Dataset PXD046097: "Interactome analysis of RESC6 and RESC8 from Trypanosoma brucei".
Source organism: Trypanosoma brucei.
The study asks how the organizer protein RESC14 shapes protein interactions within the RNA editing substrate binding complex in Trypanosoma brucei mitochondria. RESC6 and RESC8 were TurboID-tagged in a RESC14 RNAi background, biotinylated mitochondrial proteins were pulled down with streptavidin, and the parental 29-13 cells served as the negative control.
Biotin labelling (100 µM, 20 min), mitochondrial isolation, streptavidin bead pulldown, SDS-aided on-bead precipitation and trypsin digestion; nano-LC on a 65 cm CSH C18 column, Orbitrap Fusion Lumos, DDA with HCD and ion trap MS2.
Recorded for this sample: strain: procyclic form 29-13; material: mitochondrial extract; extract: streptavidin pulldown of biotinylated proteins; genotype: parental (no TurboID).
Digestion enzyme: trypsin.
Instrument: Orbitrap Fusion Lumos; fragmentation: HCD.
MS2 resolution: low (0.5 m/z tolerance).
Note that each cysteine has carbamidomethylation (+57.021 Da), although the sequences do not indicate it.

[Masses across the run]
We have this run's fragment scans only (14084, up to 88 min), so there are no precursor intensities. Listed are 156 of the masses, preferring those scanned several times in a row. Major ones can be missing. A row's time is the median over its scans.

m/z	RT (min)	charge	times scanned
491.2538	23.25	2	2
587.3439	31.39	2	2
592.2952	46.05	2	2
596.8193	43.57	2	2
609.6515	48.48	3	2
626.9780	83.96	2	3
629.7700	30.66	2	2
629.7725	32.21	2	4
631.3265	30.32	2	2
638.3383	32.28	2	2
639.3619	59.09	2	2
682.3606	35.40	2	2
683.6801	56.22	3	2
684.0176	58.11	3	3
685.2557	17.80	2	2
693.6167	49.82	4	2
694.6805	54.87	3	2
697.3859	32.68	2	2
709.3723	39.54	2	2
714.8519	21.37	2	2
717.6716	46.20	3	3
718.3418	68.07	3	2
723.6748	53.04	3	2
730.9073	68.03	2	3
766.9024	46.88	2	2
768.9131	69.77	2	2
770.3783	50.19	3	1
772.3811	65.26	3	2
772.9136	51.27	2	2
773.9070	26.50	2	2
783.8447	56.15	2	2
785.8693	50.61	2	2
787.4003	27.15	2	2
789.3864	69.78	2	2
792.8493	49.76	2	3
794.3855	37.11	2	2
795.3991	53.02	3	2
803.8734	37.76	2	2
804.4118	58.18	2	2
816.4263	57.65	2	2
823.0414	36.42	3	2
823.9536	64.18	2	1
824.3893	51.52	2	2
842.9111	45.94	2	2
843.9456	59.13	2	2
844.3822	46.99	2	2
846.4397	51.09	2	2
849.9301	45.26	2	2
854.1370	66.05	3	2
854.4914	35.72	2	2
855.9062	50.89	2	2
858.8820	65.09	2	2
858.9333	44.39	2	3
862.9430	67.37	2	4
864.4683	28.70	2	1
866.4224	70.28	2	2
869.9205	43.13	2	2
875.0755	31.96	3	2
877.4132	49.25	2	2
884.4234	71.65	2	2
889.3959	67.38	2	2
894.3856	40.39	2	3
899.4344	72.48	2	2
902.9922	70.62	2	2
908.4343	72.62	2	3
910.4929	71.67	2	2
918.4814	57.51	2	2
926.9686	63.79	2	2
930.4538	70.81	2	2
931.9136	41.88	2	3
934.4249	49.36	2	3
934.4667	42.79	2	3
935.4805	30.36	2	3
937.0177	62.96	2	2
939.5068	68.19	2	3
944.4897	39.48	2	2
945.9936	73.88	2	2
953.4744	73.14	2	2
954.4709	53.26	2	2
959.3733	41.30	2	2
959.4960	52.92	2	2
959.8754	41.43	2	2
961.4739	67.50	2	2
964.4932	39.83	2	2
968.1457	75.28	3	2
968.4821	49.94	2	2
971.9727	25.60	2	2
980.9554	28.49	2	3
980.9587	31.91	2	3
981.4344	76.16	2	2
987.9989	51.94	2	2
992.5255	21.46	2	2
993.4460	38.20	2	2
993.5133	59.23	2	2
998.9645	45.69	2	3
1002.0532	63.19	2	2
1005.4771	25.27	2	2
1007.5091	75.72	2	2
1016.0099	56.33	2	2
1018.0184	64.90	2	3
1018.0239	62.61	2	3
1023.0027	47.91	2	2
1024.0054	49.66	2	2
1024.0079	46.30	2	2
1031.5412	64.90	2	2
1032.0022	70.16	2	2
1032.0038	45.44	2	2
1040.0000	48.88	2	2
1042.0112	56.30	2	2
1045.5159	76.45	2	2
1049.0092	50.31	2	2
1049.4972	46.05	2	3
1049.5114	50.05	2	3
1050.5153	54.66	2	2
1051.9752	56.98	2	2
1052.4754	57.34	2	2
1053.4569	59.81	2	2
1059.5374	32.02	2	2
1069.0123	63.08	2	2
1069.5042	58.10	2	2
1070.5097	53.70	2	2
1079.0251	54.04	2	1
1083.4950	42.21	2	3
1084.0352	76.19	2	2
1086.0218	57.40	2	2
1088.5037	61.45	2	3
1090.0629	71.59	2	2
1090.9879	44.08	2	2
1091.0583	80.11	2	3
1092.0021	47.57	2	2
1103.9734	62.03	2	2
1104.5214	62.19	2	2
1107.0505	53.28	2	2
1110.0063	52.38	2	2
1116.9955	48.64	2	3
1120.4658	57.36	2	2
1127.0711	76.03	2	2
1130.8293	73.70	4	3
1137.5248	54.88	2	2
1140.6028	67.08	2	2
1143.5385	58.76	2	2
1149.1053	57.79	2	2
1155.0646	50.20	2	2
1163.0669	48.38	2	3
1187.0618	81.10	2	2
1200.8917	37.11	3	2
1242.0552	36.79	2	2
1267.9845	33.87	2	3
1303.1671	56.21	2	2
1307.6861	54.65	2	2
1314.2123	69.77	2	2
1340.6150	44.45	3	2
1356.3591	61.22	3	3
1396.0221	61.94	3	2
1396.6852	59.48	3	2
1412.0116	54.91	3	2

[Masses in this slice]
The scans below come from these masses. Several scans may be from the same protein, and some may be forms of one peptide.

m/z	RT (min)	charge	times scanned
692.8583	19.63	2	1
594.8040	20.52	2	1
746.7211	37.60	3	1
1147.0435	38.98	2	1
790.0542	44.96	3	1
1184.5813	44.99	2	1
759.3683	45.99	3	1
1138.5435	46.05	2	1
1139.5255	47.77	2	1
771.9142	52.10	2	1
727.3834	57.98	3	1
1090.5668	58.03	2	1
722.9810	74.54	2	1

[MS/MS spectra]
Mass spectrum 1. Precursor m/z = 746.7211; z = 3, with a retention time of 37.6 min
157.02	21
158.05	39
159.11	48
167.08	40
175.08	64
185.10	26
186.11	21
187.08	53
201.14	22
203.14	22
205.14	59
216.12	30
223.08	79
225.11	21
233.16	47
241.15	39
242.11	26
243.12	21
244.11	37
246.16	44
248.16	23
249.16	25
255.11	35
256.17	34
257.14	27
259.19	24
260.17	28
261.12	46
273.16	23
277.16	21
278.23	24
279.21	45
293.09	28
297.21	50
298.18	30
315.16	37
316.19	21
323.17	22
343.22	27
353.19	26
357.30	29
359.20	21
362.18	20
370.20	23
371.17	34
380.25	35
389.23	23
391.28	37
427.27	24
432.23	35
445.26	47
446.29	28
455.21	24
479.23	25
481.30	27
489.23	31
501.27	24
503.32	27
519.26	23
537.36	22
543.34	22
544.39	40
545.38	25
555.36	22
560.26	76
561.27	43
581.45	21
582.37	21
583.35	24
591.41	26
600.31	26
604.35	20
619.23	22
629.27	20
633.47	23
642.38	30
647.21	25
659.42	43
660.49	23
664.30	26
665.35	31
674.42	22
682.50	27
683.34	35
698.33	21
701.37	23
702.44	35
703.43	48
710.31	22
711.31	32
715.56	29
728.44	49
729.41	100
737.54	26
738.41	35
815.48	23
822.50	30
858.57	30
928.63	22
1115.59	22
Identified fragments:
175.08 y1
479.23 y4
665.35 y6
604.35 y11 2+
682.50 y12 2+
489.23 b5
674.42 b8
370.20 b4-H2O
560.26 b6 or y16 3+
Shortlist:
  GLCGTAGGISRVSSIRSVGSCR with an M+1 precursor (0.40)
  GLVSSEGFALAGDLTGVGERFR (0.20)
  something else (0.40)
Different peptides fit this precursor.

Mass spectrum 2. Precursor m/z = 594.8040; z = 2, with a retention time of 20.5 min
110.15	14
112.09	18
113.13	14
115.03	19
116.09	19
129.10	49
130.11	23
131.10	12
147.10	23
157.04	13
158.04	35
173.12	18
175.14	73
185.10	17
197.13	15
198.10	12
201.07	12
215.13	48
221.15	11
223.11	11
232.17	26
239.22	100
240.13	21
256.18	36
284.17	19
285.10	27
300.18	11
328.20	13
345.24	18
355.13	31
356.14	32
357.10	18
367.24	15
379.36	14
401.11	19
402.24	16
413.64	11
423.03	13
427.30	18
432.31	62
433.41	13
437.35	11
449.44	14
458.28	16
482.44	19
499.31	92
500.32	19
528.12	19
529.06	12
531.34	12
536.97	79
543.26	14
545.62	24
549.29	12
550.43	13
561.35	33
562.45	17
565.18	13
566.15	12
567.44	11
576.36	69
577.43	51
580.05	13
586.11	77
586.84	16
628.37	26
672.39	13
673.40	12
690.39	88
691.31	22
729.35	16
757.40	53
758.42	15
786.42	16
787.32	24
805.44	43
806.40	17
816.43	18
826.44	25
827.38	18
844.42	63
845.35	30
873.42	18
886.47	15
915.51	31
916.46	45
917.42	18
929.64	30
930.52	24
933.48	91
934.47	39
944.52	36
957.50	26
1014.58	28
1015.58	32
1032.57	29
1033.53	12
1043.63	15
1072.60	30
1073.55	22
Identified fragments:
175.14 y1
232.17 y2
345.24 y3
432.31 y4
561.35 y5
690.39 y6
805.44 y7
933.48 y8
256.18 b2
499.31 b4
628.37 b5
757.40 b6
844.42 b7
957.50 b8
1014.58 b9
328.20 y3-NH3
672.39 y6-H2O
239.22 b2-NH3
367.24 b3-NH3
826.44 b7-H2O
356.14 a3
586.11 prec-H2O 2+
433.41 y4 isotope
500.32 b4 isotope
691.31 y6 isotope
758.42 b6 isotope
806.40 y7 isotope
845.35 b7 isotope
934.47 y8 isotope
Shortlist:
  VRQDEESIGR (0.99)

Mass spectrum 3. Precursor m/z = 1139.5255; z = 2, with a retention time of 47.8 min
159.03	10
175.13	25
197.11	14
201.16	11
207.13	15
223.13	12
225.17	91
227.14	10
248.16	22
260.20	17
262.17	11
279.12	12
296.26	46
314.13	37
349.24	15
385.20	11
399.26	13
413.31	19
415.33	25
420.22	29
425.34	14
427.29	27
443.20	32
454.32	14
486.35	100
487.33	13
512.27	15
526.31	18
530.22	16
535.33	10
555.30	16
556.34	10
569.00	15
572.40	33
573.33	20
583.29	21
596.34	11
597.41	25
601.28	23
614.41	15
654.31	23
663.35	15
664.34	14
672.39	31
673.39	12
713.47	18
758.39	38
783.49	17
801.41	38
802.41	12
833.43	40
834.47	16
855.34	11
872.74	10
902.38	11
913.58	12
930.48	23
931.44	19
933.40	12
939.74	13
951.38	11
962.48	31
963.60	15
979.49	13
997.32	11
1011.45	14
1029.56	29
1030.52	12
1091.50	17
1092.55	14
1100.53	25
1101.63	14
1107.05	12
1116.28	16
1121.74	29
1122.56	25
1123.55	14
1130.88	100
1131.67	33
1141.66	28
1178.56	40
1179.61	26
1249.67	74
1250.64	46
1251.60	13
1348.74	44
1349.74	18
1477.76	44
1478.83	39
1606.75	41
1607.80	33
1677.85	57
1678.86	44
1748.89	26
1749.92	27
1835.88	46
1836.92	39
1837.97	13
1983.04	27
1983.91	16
Identified fragments:
175.13 y1
262.17 y2
349.24 y3
420.22 y4
663.35 y6
833.43 y8
962.48 y9
1091.50 y10
1178.56 y11
1249.67 y12
1348.74 y13
1477.76 y14
1606.75 y15
1677.85 y16
1748.89 y17
1835.88 y18
1983.04 y19
225.17 b2
296.26 b3
443.20 b4
530.22 b5
601.28 b6
672.39 b7
801.41 b8
930.48 b9
1029.56 b10
1100.53 b11
758.39 y7-H2O
207.13 b2-H2O
425.34 b4-H2O
512.27 b5-H2O
583.29 b6-H2O
654.31 b7-H2O
783.49 b8-H2O
1011.45 b10-H2O
197.11 a2
415.33 a4
902.38 a9
1130.88 prec-H2O 2+
673.39 b7 isotope
802.41 b8 isotope
834.47 y8 isotope
963.60 y9 isotope
1030.52 b10 isotope
1092.55 y10 isotope
1101.63 b11 isotope
1179.61 y11 isotope
1250.64 y12 isotope
1349.74 y13 isotope
1478.83 y14 isotope
1607.80 y15 isotope
1678.86 y16 isotope
1749.92 y17 isotope
1836.92 y18 isotope
1983.91 y19 isotope
Shortlist:
  HSAFSAAEEVASEEGLNEASSR (0.99)

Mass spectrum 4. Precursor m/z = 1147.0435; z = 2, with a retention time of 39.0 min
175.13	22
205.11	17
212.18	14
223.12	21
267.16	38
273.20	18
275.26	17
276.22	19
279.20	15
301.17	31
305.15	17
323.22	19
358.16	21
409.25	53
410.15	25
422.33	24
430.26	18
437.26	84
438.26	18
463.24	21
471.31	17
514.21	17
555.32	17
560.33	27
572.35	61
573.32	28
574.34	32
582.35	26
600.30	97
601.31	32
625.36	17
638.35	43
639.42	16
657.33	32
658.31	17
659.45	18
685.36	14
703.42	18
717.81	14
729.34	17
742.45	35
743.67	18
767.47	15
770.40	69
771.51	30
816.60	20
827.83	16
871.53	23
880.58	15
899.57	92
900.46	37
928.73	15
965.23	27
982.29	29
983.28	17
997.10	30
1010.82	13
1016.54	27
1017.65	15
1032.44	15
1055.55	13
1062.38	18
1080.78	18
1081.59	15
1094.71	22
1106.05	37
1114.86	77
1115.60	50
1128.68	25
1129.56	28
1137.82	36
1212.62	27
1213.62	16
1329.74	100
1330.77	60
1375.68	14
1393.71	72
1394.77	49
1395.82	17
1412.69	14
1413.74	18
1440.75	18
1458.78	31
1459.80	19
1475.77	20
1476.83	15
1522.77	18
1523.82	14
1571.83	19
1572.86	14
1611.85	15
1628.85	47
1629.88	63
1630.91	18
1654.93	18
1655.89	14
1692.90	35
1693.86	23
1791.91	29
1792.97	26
Identified fragments:
275.26 y2
422.33 y3
638.35 y5
767.47 y6
880.58 y7
1393.71 y12
1522.77 y13
1692.90 y15
928.73 y16 2+
997.10 y17 2+
437.26 b4
600.30 b5
657.33 b6
770.40 b7
899.57 b8
1212.62 b11
1412.69 b13
1654.93 b15
1375.68 y12-H2O
582.35 b5-H2O
409.25 a4
572.35 a5
742.45 a7
871.53 a8 or b16 2+
1137.82 prec-H2O 2+
438.26 b4 isotope
601.31 b5 isotope
658.31 b6 isotope
771.51 b7 isotope
900.46 b8 isotope
1213.62 b11 isotope
1394.77 y12 isotope
1523.82 y13 isotope
1655.89 b15 isotope
1693.86 y15 isotope
Shortlist:
  GLEHYGLEPTDAEIESEM(+15.99)KK with an M+1 precursor (0.99)

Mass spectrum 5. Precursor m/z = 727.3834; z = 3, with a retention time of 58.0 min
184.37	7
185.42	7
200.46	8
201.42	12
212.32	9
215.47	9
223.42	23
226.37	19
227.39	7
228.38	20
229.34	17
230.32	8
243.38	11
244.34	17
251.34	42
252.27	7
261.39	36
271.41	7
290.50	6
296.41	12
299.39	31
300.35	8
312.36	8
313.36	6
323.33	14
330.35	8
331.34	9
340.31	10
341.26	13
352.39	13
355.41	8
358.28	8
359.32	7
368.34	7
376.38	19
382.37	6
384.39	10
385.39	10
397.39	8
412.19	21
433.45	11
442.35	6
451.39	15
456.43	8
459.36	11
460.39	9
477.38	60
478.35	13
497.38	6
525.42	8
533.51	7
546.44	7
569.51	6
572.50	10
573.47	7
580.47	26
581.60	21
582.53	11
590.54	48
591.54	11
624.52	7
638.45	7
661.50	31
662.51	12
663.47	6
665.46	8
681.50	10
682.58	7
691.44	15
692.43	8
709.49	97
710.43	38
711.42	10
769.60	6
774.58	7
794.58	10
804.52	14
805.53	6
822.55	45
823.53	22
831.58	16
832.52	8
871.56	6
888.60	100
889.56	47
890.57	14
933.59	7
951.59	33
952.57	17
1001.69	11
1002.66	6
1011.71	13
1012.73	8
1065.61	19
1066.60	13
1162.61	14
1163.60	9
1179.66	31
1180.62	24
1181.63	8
Identified fragments:
261.39 y2
376.38 y3
477.38 y4
661.50 y6
331.34 y6 2+
774.58 y7
831.58 y8
888.60 y9
1001.69 y10
251.34 b2
352.39 b3
451.39 b4
226.37 b4 2+
580.47 b5
709.49 b6
355.41 b6 2+
822.55 b7
951.59 b8
1065.61 b9
533.51 b9 2+
1179.66 b10
358.28 y3-H2O
459.36 y4-H2O
871.56 y9-NH3
433.45 b4-H2O
691.44 b6-H2O
804.52 b7-H2O
933.59 b8-H2O
681.50 a6
794.58 a7
590.54 y5 or b10 2+
478.35 y4 isotope
662.51 y6 isotope
692.43 b6-H2O isotope
710.43 b6 isotope
805.53 b7-H2O isotope
823.53 b7 isotope
832.52 y8 isotope
889.56 y9 isotope
952.57 b8 isotope
1002.66 y10 isotope
1066.60 b9 isotope
1180.62 b10 isotope
Shortlist:
  HLTVEEIENNIGGLAITDNK (0.99)

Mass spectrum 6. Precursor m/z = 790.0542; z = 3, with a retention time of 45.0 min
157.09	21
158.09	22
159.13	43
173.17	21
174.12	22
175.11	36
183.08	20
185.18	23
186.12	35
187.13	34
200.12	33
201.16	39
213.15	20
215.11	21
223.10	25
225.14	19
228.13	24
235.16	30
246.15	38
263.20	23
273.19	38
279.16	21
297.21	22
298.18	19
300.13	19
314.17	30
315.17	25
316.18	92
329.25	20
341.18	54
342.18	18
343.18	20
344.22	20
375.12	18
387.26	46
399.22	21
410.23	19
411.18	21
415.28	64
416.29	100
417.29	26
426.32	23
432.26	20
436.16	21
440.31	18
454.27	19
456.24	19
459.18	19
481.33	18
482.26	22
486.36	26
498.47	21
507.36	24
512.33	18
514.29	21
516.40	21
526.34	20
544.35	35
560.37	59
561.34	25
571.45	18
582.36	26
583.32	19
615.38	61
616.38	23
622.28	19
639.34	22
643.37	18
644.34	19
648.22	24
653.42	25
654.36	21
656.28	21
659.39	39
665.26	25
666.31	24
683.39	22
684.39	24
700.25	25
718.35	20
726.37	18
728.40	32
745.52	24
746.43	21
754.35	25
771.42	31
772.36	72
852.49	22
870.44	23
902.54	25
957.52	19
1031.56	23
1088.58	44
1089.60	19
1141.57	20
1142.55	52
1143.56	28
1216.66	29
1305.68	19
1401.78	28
Identified fragments:
175.11 y1
416.29 y4
544.35 y5
615.38 y6
728.40 y7
902.54 y9
1031.56 y10
516.40 y10 2+
1088.58 y11
1216.66 y12
1401.78 y14
201.16 b2
316.18 b3
415.28 b4
514.29 b5
726.37 b7
399.22 y4-NH3
526.34 y5-H2O
173.17 a2
387.26 a4
486.36 a5
417.29 y4 isotope
616.38 y6 isotope
1089.60 y11 isotope
Shortlist:
  AEDVVPDQLGQQGESSLAQPSGR (0.99)

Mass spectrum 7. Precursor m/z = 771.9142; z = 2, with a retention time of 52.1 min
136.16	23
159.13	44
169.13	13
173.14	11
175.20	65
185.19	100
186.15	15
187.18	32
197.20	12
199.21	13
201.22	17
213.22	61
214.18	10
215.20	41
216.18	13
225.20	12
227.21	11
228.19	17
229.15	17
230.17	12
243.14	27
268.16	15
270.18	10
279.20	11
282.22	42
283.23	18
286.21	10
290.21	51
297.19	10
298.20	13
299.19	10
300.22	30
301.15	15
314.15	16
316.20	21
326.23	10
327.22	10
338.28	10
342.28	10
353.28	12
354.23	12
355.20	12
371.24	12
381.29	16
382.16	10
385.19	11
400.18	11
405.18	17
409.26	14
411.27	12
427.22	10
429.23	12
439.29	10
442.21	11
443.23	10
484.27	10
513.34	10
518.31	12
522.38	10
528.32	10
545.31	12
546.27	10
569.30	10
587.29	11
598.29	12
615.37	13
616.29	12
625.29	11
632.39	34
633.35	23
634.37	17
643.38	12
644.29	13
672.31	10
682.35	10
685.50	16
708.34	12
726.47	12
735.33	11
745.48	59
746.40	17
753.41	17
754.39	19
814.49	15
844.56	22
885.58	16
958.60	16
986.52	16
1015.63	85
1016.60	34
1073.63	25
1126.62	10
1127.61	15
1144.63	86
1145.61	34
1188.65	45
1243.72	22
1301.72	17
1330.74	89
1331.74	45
Identified fragments:
175.20 y1
290.21 y2
405.18 y3
518.31 y4
632.39 y5
745.48 y6
844.56 y7
958.60 y8
1015.63 y9
1144.63 y10
1243.72 y11
1330.74 y12
213.22 b2
300.22 b3
528.32 b5
615.37 y5-NH3
1126.62 y10-H2O
1127.61 y10-NH3
282.22 b3-H2O
381.29 b4-H2O
185.19 a2
371.24 a4
746.40 y6 isotope
1016.60 y9 isotope
1145.61 y10 isotope
1331.74 y12 isotope
Shortlist:
  LVSVEGNVLNLDDR (0.99)

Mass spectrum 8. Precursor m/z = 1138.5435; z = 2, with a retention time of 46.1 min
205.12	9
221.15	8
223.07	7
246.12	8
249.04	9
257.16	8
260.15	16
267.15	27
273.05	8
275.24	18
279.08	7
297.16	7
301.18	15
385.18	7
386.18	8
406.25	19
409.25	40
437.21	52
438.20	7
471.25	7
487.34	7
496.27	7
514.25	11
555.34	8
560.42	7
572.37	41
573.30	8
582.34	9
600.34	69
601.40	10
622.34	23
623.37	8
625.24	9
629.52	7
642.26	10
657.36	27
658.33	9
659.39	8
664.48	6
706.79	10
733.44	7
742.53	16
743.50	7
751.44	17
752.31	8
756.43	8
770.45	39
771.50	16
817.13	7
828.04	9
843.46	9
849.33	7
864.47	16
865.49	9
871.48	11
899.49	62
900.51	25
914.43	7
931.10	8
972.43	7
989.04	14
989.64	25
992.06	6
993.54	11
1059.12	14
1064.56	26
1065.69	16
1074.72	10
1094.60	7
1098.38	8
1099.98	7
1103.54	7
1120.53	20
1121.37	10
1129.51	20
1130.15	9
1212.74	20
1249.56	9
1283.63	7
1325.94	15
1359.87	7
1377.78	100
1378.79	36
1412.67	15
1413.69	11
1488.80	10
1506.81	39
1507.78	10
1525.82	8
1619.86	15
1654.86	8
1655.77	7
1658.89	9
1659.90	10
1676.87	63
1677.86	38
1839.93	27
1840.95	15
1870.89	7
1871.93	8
Identified fragments:
275.24 y2
406.25 y3
622.34 y5
751.44 y6
864.47 y7
993.54 y8
1064.56 y9
1377.78 y12
1506.81 y13
1619.86 y14
1676.87 y15
1839.93 y16
989.04 y17 2+
437.21 b4
600.34 b5
657.36 b6
770.45 b7
899.49 b8
1212.74 b11
1283.63 b12
1412.67 b13
1525.82 b14
1654.86 b15
828.04 b15 2+
1870.89 b17
257.16 y2-H2O
733.44 y6-H2O
1488.80 y13-H2O
1658.89 y15-H2O
1659.90 y15-NH3
582.34 b5-H2O
409.25 a4
572.37 a5
742.53 a7
871.48 a8
1129.51 prec-H2O 2+
438.20 b4 isotope
601.40 b5 isotope
623.37 y5 isotope
658.33 b6 isotope
752.31 y6 isotope
771.50 b7 isotope
865.49 y7 isotope
900.51 b8 isotope
1065.69 y9 isotope
1378.79 y12 isotope
1413.69 b13 isotope
1655.77 b15 isotope
1677.86 y15 isotope
1840.95 y16 isotope
1871.93 b17 isotope
Shortlist:
  GLEHYGLEPTDAEIESEMKK (0.99)

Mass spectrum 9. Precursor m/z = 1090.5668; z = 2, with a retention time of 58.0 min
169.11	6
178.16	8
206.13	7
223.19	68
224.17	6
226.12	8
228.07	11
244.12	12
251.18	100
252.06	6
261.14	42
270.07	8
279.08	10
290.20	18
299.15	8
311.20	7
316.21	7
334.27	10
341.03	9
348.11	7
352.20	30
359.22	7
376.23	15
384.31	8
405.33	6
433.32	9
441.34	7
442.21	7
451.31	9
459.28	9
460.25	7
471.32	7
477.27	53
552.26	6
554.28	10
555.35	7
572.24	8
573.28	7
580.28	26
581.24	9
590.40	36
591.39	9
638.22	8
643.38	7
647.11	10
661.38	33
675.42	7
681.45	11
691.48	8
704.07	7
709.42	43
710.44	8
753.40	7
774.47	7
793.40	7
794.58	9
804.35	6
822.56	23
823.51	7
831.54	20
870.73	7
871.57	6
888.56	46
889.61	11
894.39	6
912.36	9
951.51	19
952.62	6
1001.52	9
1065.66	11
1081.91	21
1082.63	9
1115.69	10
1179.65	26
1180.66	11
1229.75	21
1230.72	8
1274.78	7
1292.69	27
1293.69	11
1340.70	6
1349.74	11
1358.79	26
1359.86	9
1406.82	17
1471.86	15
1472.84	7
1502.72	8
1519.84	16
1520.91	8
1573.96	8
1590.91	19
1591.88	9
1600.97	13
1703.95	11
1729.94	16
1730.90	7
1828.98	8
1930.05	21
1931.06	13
Same neutral mass as scan 5, at another charge and at about the same time. Recurring here: that scan's y2, y3, y4, y6, y7, y8, y9 and y10.
Identified fragments:
261.14 y2
376.23 y3
477.27 y4
590.40 y5
661.38 y6
774.47 y7
831.54 y8
888.56 y9
1001.52 y10
1115.69 y11
1229.75 y12
1358.79 y13
1471.86 y14
1600.97 y15
1729.94 y16
1828.98 y17
1930.05 y18
251.18 b2
352.20 b3
451.31 b4
580.28 b5
709.42 b6
822.56 b7
951.51 b8
1065.66 b9
1179.65 b10
1292.69 b11
647.11 b11 2+
1349.74 b12
675.42 b12 2+
1406.82 b13
704.07 b13 2+
1519.84 b14
1590.91 b15
1703.95 b16
244.12 y2-NH3
359.22 y3-NH3
459.28 y4-H2O
643.38 y6-H2O
1340.70 y13-H2O
334.27 b3-H2O
433.32 b4-H2O
691.48 b6-H2O
804.35 b7-H2O
1274.78 b11-H2O
1502.72 b14-NH3
1573.96 b15-NH3
223.19 a2
552.26 a5
681.45 a6
794.58 a7
1081.91 prec-H2O 2+
581.24 b5 isotope
591.39 y5 isotope
710.44 b6 isotope
823.51 b7 isotope
889.61 y9 isotope
952.62 b8 isotope
1180.66 b10 isotope
1230.72 y12 isotope
1293.69 b11 isotope
1359.86 y13 isotope
1472.84 y14 isotope
1520.91 b14 isotope
1591.88 b15 isotope
1730.90 y16 isotope
1931.06 y18 isotope
Shortlist:
  HLTVEEIENNIGGLAITDNK (0.99)

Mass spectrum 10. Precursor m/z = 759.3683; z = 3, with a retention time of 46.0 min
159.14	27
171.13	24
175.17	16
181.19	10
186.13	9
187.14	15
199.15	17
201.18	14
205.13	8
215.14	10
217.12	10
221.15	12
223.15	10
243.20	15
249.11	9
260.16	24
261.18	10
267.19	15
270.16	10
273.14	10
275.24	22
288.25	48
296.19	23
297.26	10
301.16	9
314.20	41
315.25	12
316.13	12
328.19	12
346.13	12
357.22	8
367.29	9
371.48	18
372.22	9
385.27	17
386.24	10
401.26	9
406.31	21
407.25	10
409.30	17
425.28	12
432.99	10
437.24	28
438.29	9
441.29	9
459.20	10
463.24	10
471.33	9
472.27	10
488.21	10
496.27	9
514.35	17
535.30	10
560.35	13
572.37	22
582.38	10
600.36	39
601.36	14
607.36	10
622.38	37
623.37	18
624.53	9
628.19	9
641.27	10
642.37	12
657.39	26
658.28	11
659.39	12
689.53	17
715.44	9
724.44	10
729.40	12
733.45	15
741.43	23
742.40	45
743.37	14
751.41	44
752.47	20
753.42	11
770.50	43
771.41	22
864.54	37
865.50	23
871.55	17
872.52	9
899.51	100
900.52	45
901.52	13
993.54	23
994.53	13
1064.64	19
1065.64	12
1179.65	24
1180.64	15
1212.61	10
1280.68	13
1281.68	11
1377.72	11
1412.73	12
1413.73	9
Same neutral mass as scan 8, at another charge and at about the same time. The peaks in common include scan 8's y2, y3, y5, y6, y7, y8, y9 and y12.
Identified fragments:
275.24 y2
406.31 y3
535.30 y4
622.38 y5
751.41 y6
864.54 y7
993.54 y8
1064.64 y9
1179.65 y10
1280.68 y11
1377.72 y12
689.53 y12 2+
171.13 b2
437.24 b4
600.36 b5
657.39 b6
770.50 b7
899.51 b8
1212.61 b11
642.37 b12 2+
1412.73 b13
733.45 y6-H2O
409.30 a4
572.37 a5
742.40 a7
438.29 b4 isotope
601.36 b5 isotope
623.37 y5 isotope
658.28 b6 isotope
771.41 b7 isotope
865.50 y7 isotope
900.52 b8 isotope
994.53 y8 isotope
1180.64 y10 isotope
1281.68 y11 isotope
1413.73 b13 isotope
Shortlist:
  GLEHYGLEPTDAEIESEMKK (0.99)

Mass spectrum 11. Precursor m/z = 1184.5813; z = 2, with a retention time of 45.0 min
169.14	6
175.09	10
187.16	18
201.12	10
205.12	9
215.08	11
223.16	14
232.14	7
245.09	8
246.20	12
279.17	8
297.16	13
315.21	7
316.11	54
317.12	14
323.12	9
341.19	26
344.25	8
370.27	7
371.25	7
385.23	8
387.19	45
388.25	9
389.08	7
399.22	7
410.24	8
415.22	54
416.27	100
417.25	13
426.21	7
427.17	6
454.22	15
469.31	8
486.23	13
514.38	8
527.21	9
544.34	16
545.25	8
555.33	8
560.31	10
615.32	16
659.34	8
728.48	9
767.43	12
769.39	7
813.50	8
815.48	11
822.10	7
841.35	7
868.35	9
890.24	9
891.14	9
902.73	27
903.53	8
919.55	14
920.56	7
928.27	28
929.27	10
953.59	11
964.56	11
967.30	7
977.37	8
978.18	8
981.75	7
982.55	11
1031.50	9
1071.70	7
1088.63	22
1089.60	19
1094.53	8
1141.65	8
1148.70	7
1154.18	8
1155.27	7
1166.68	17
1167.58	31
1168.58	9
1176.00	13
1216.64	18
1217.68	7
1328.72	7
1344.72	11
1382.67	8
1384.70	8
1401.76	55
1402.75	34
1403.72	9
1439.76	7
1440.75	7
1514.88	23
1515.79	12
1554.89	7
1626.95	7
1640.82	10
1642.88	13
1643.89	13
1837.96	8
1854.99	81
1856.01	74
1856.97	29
The same neutral mass as scan 6, at another charge and at about the same time. Recurring here: scan 6's y4, y5, y6, y7, y10, y11, y12 and y14.
Identified fragments:
175.09 y1
232.14 y2
416.27 y4
544.34 y5
615.32 y6
728.48 y7
815.48 y8
1031.50 y10
1088.63 y11
1216.64 y12
1344.72 y13
1401.76 y14
1514.88 y15
1642.88 y16
822.10 y16 2+
1854.99 y18
928.27 y18 2+
201.12 b2
316.11 b3
415.22 b4
514.38 b5
1640.82 b16
215.08 y2-NH3
399.22 y4-NH3
527.21 y5-NH3
1071.70 y11-NH3
1384.70 y14-NH3
1837.96 y18-NH3
387.19 a4
486.23 a5
417.25 y4 isotope
545.25 y5 isotope
1089.60 y11 isotope
1217.68 y12 isotope
1402.75 y14 isotope
1515.79 y15 isotope
1643.89 y16 isotope
1856.01 y18 isotope
Shortlist:
  AEDVVPDQLGQQGESSLAQPSGR (0.99)

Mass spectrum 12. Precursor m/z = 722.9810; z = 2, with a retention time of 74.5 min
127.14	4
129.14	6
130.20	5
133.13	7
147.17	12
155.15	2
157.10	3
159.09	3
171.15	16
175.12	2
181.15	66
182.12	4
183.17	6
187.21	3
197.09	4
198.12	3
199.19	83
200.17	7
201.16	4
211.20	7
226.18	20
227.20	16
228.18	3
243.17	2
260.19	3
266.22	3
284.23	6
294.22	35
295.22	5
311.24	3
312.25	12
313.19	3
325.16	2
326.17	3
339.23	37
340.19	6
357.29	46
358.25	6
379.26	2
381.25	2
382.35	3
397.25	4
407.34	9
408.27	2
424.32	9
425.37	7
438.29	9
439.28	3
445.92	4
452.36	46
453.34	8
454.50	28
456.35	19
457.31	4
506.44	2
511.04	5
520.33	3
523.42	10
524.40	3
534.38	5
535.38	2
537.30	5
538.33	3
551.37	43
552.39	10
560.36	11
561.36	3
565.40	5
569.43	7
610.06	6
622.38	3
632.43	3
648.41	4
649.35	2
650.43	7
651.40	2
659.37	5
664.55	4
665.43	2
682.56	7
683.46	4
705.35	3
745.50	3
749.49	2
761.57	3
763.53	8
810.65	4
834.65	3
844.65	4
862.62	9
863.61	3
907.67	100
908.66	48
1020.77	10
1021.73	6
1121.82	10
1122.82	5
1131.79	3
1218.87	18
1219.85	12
Identified fragments:
147.17 y1
260.19 y2
357.29 y3
456.35 y4
569.43 y5
682.56 y6
810.65 y7
907.67 y8
454.50 y8 2+
1020.77 y9
1121.82 y10
1218.87 y11
227.20 b2
425.37 b4
763.53 b7
129.14 y1-H2O
339.23 y3-H2O
438.29 y4-H2O
551.37 y5-H2O
664.55 y6-H2O
407.34 b4-H2O
520.33 b5-H2O
745.50 b7-H2O
199.19 a2
358.25 y3 isotope
408.27 b4-H2O isotope
457.31 y4 isotope
683.46 y6 isotope
908.66 y8 isotope
1021.73 y9 isotope
1122.82 y10 isotope
1219.85 y11 isotope
Shortlist:
  ILPTIPQLIVPIK (0.99)

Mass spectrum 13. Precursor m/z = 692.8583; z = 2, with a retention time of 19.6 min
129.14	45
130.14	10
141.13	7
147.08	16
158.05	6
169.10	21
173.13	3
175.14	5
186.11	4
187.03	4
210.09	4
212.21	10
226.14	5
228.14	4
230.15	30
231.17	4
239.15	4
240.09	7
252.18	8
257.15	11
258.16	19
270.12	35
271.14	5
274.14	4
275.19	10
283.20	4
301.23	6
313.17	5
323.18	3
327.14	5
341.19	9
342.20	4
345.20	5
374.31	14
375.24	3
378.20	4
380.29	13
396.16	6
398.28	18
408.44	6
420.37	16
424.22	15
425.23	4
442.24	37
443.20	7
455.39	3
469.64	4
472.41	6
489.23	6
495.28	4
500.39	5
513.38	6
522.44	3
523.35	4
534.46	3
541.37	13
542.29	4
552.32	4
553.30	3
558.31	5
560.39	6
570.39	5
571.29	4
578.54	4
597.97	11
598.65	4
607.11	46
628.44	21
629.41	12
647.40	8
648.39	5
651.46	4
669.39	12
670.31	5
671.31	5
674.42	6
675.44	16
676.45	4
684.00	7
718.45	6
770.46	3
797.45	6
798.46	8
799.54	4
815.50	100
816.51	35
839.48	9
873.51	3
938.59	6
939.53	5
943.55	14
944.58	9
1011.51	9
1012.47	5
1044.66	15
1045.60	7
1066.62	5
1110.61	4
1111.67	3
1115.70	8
Identified fragments:
147.08 y1
275.19 y2
374.31 y3
489.23 y4
560.39 y5
647.40 y6
718.45 y7
815.50 y8
943.55 y9
1044.66 y10
1115.70 y11
607.11 y12 2+
173.13 b2
270.12 b3
341.19 b4
442.24 b5
570.39 b6
1011.51 b11
1110.61 b12
129.14 y1-H2O
257.15 y2-H2O
258.16 y2-NH3
798.46 y8-NH3
597.97 y12-H2O 2+
252.18 b3-H2O
323.18 b4-H2O
424.22 b5-H2O
552.32 b6-H2O
313.17 a4
375.24 y3 isotope
443.20 b5 isotope
799.54 y8-NH3 isotope
816.51 y8 isotope
944.58 y9 isotope
1012.47 b11 isotope
1045.60 y10 isotope
1111.67 b12 isotope
Shortlist:
  GDPATKPASADVQK (0.99)

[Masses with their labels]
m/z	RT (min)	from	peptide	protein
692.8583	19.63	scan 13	GDPATKPASADVQK	Uncharacterized protein (Q38E08)
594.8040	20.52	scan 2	VRQDEESIGR	Tb07.28B13.90
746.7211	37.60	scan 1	GLCGTAGGISRVSSIRSVGSCR with an M+1 precursor (only a guess)	-
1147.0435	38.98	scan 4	GLEHYGLEPTDAEIESEM(+15.99)KK with an M+1 precursor	EF-hand domain-containing protein (Q383U3)
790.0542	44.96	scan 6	AEDVVPDQLGQQGESSLAQPSGR	Tb07.28B13.90
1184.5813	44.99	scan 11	AEDVVPDQLGQQGESSLAQPSGR	Tb07.28B13.90
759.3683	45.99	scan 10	GLEHYGLEPTDAEIESEMKK	EF-hand domain-containing protein (Q383U3)
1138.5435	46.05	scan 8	GLEHYGLEPTDAEIESEMKK	EF-hand domain-containing protein (Q383U3)
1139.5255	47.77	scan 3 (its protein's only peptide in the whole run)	HSAFSAAEEVASEEGLNEASSR	Uncharacterized protein (Q38DW0) (rests on one peptide)
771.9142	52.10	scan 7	LVSVEGNVLNLDDR	Tb07.28B13.90
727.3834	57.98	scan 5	HLTVEEIENNIGGLAITDNK	EF-hand domain-containing protein (Q383U3)
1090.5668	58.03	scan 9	HLTVEEIENNIGGLAITDNK	EF-hand domain-containing protein (Q383U3)
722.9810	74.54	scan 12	ILPTIPQLIVPIK	Uncharacterized protein (Q38E08)

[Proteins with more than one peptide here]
- Scans 2, 6, 7 and 11: 3 peptides of Uncharacterized protein (Tb07.28B13.90, Q57WI9). These scans cover residues 230-252, 293-302 and 607-620 of its 849 residues.
- Scans 4, 5, 8, 9 and 10: 2 peptides of EF-hand domain-containing protein (Tb11.01.1625, Q383U3). These scans cover residues 14-33 and 60-79 of its 103 residues.
- Scans 12 and 13: 2 peptides of Uncharacterized protein (Tb09.211.1470, Q38E08). These scans cover residues 50-63 and 198-210 of its 312 residues.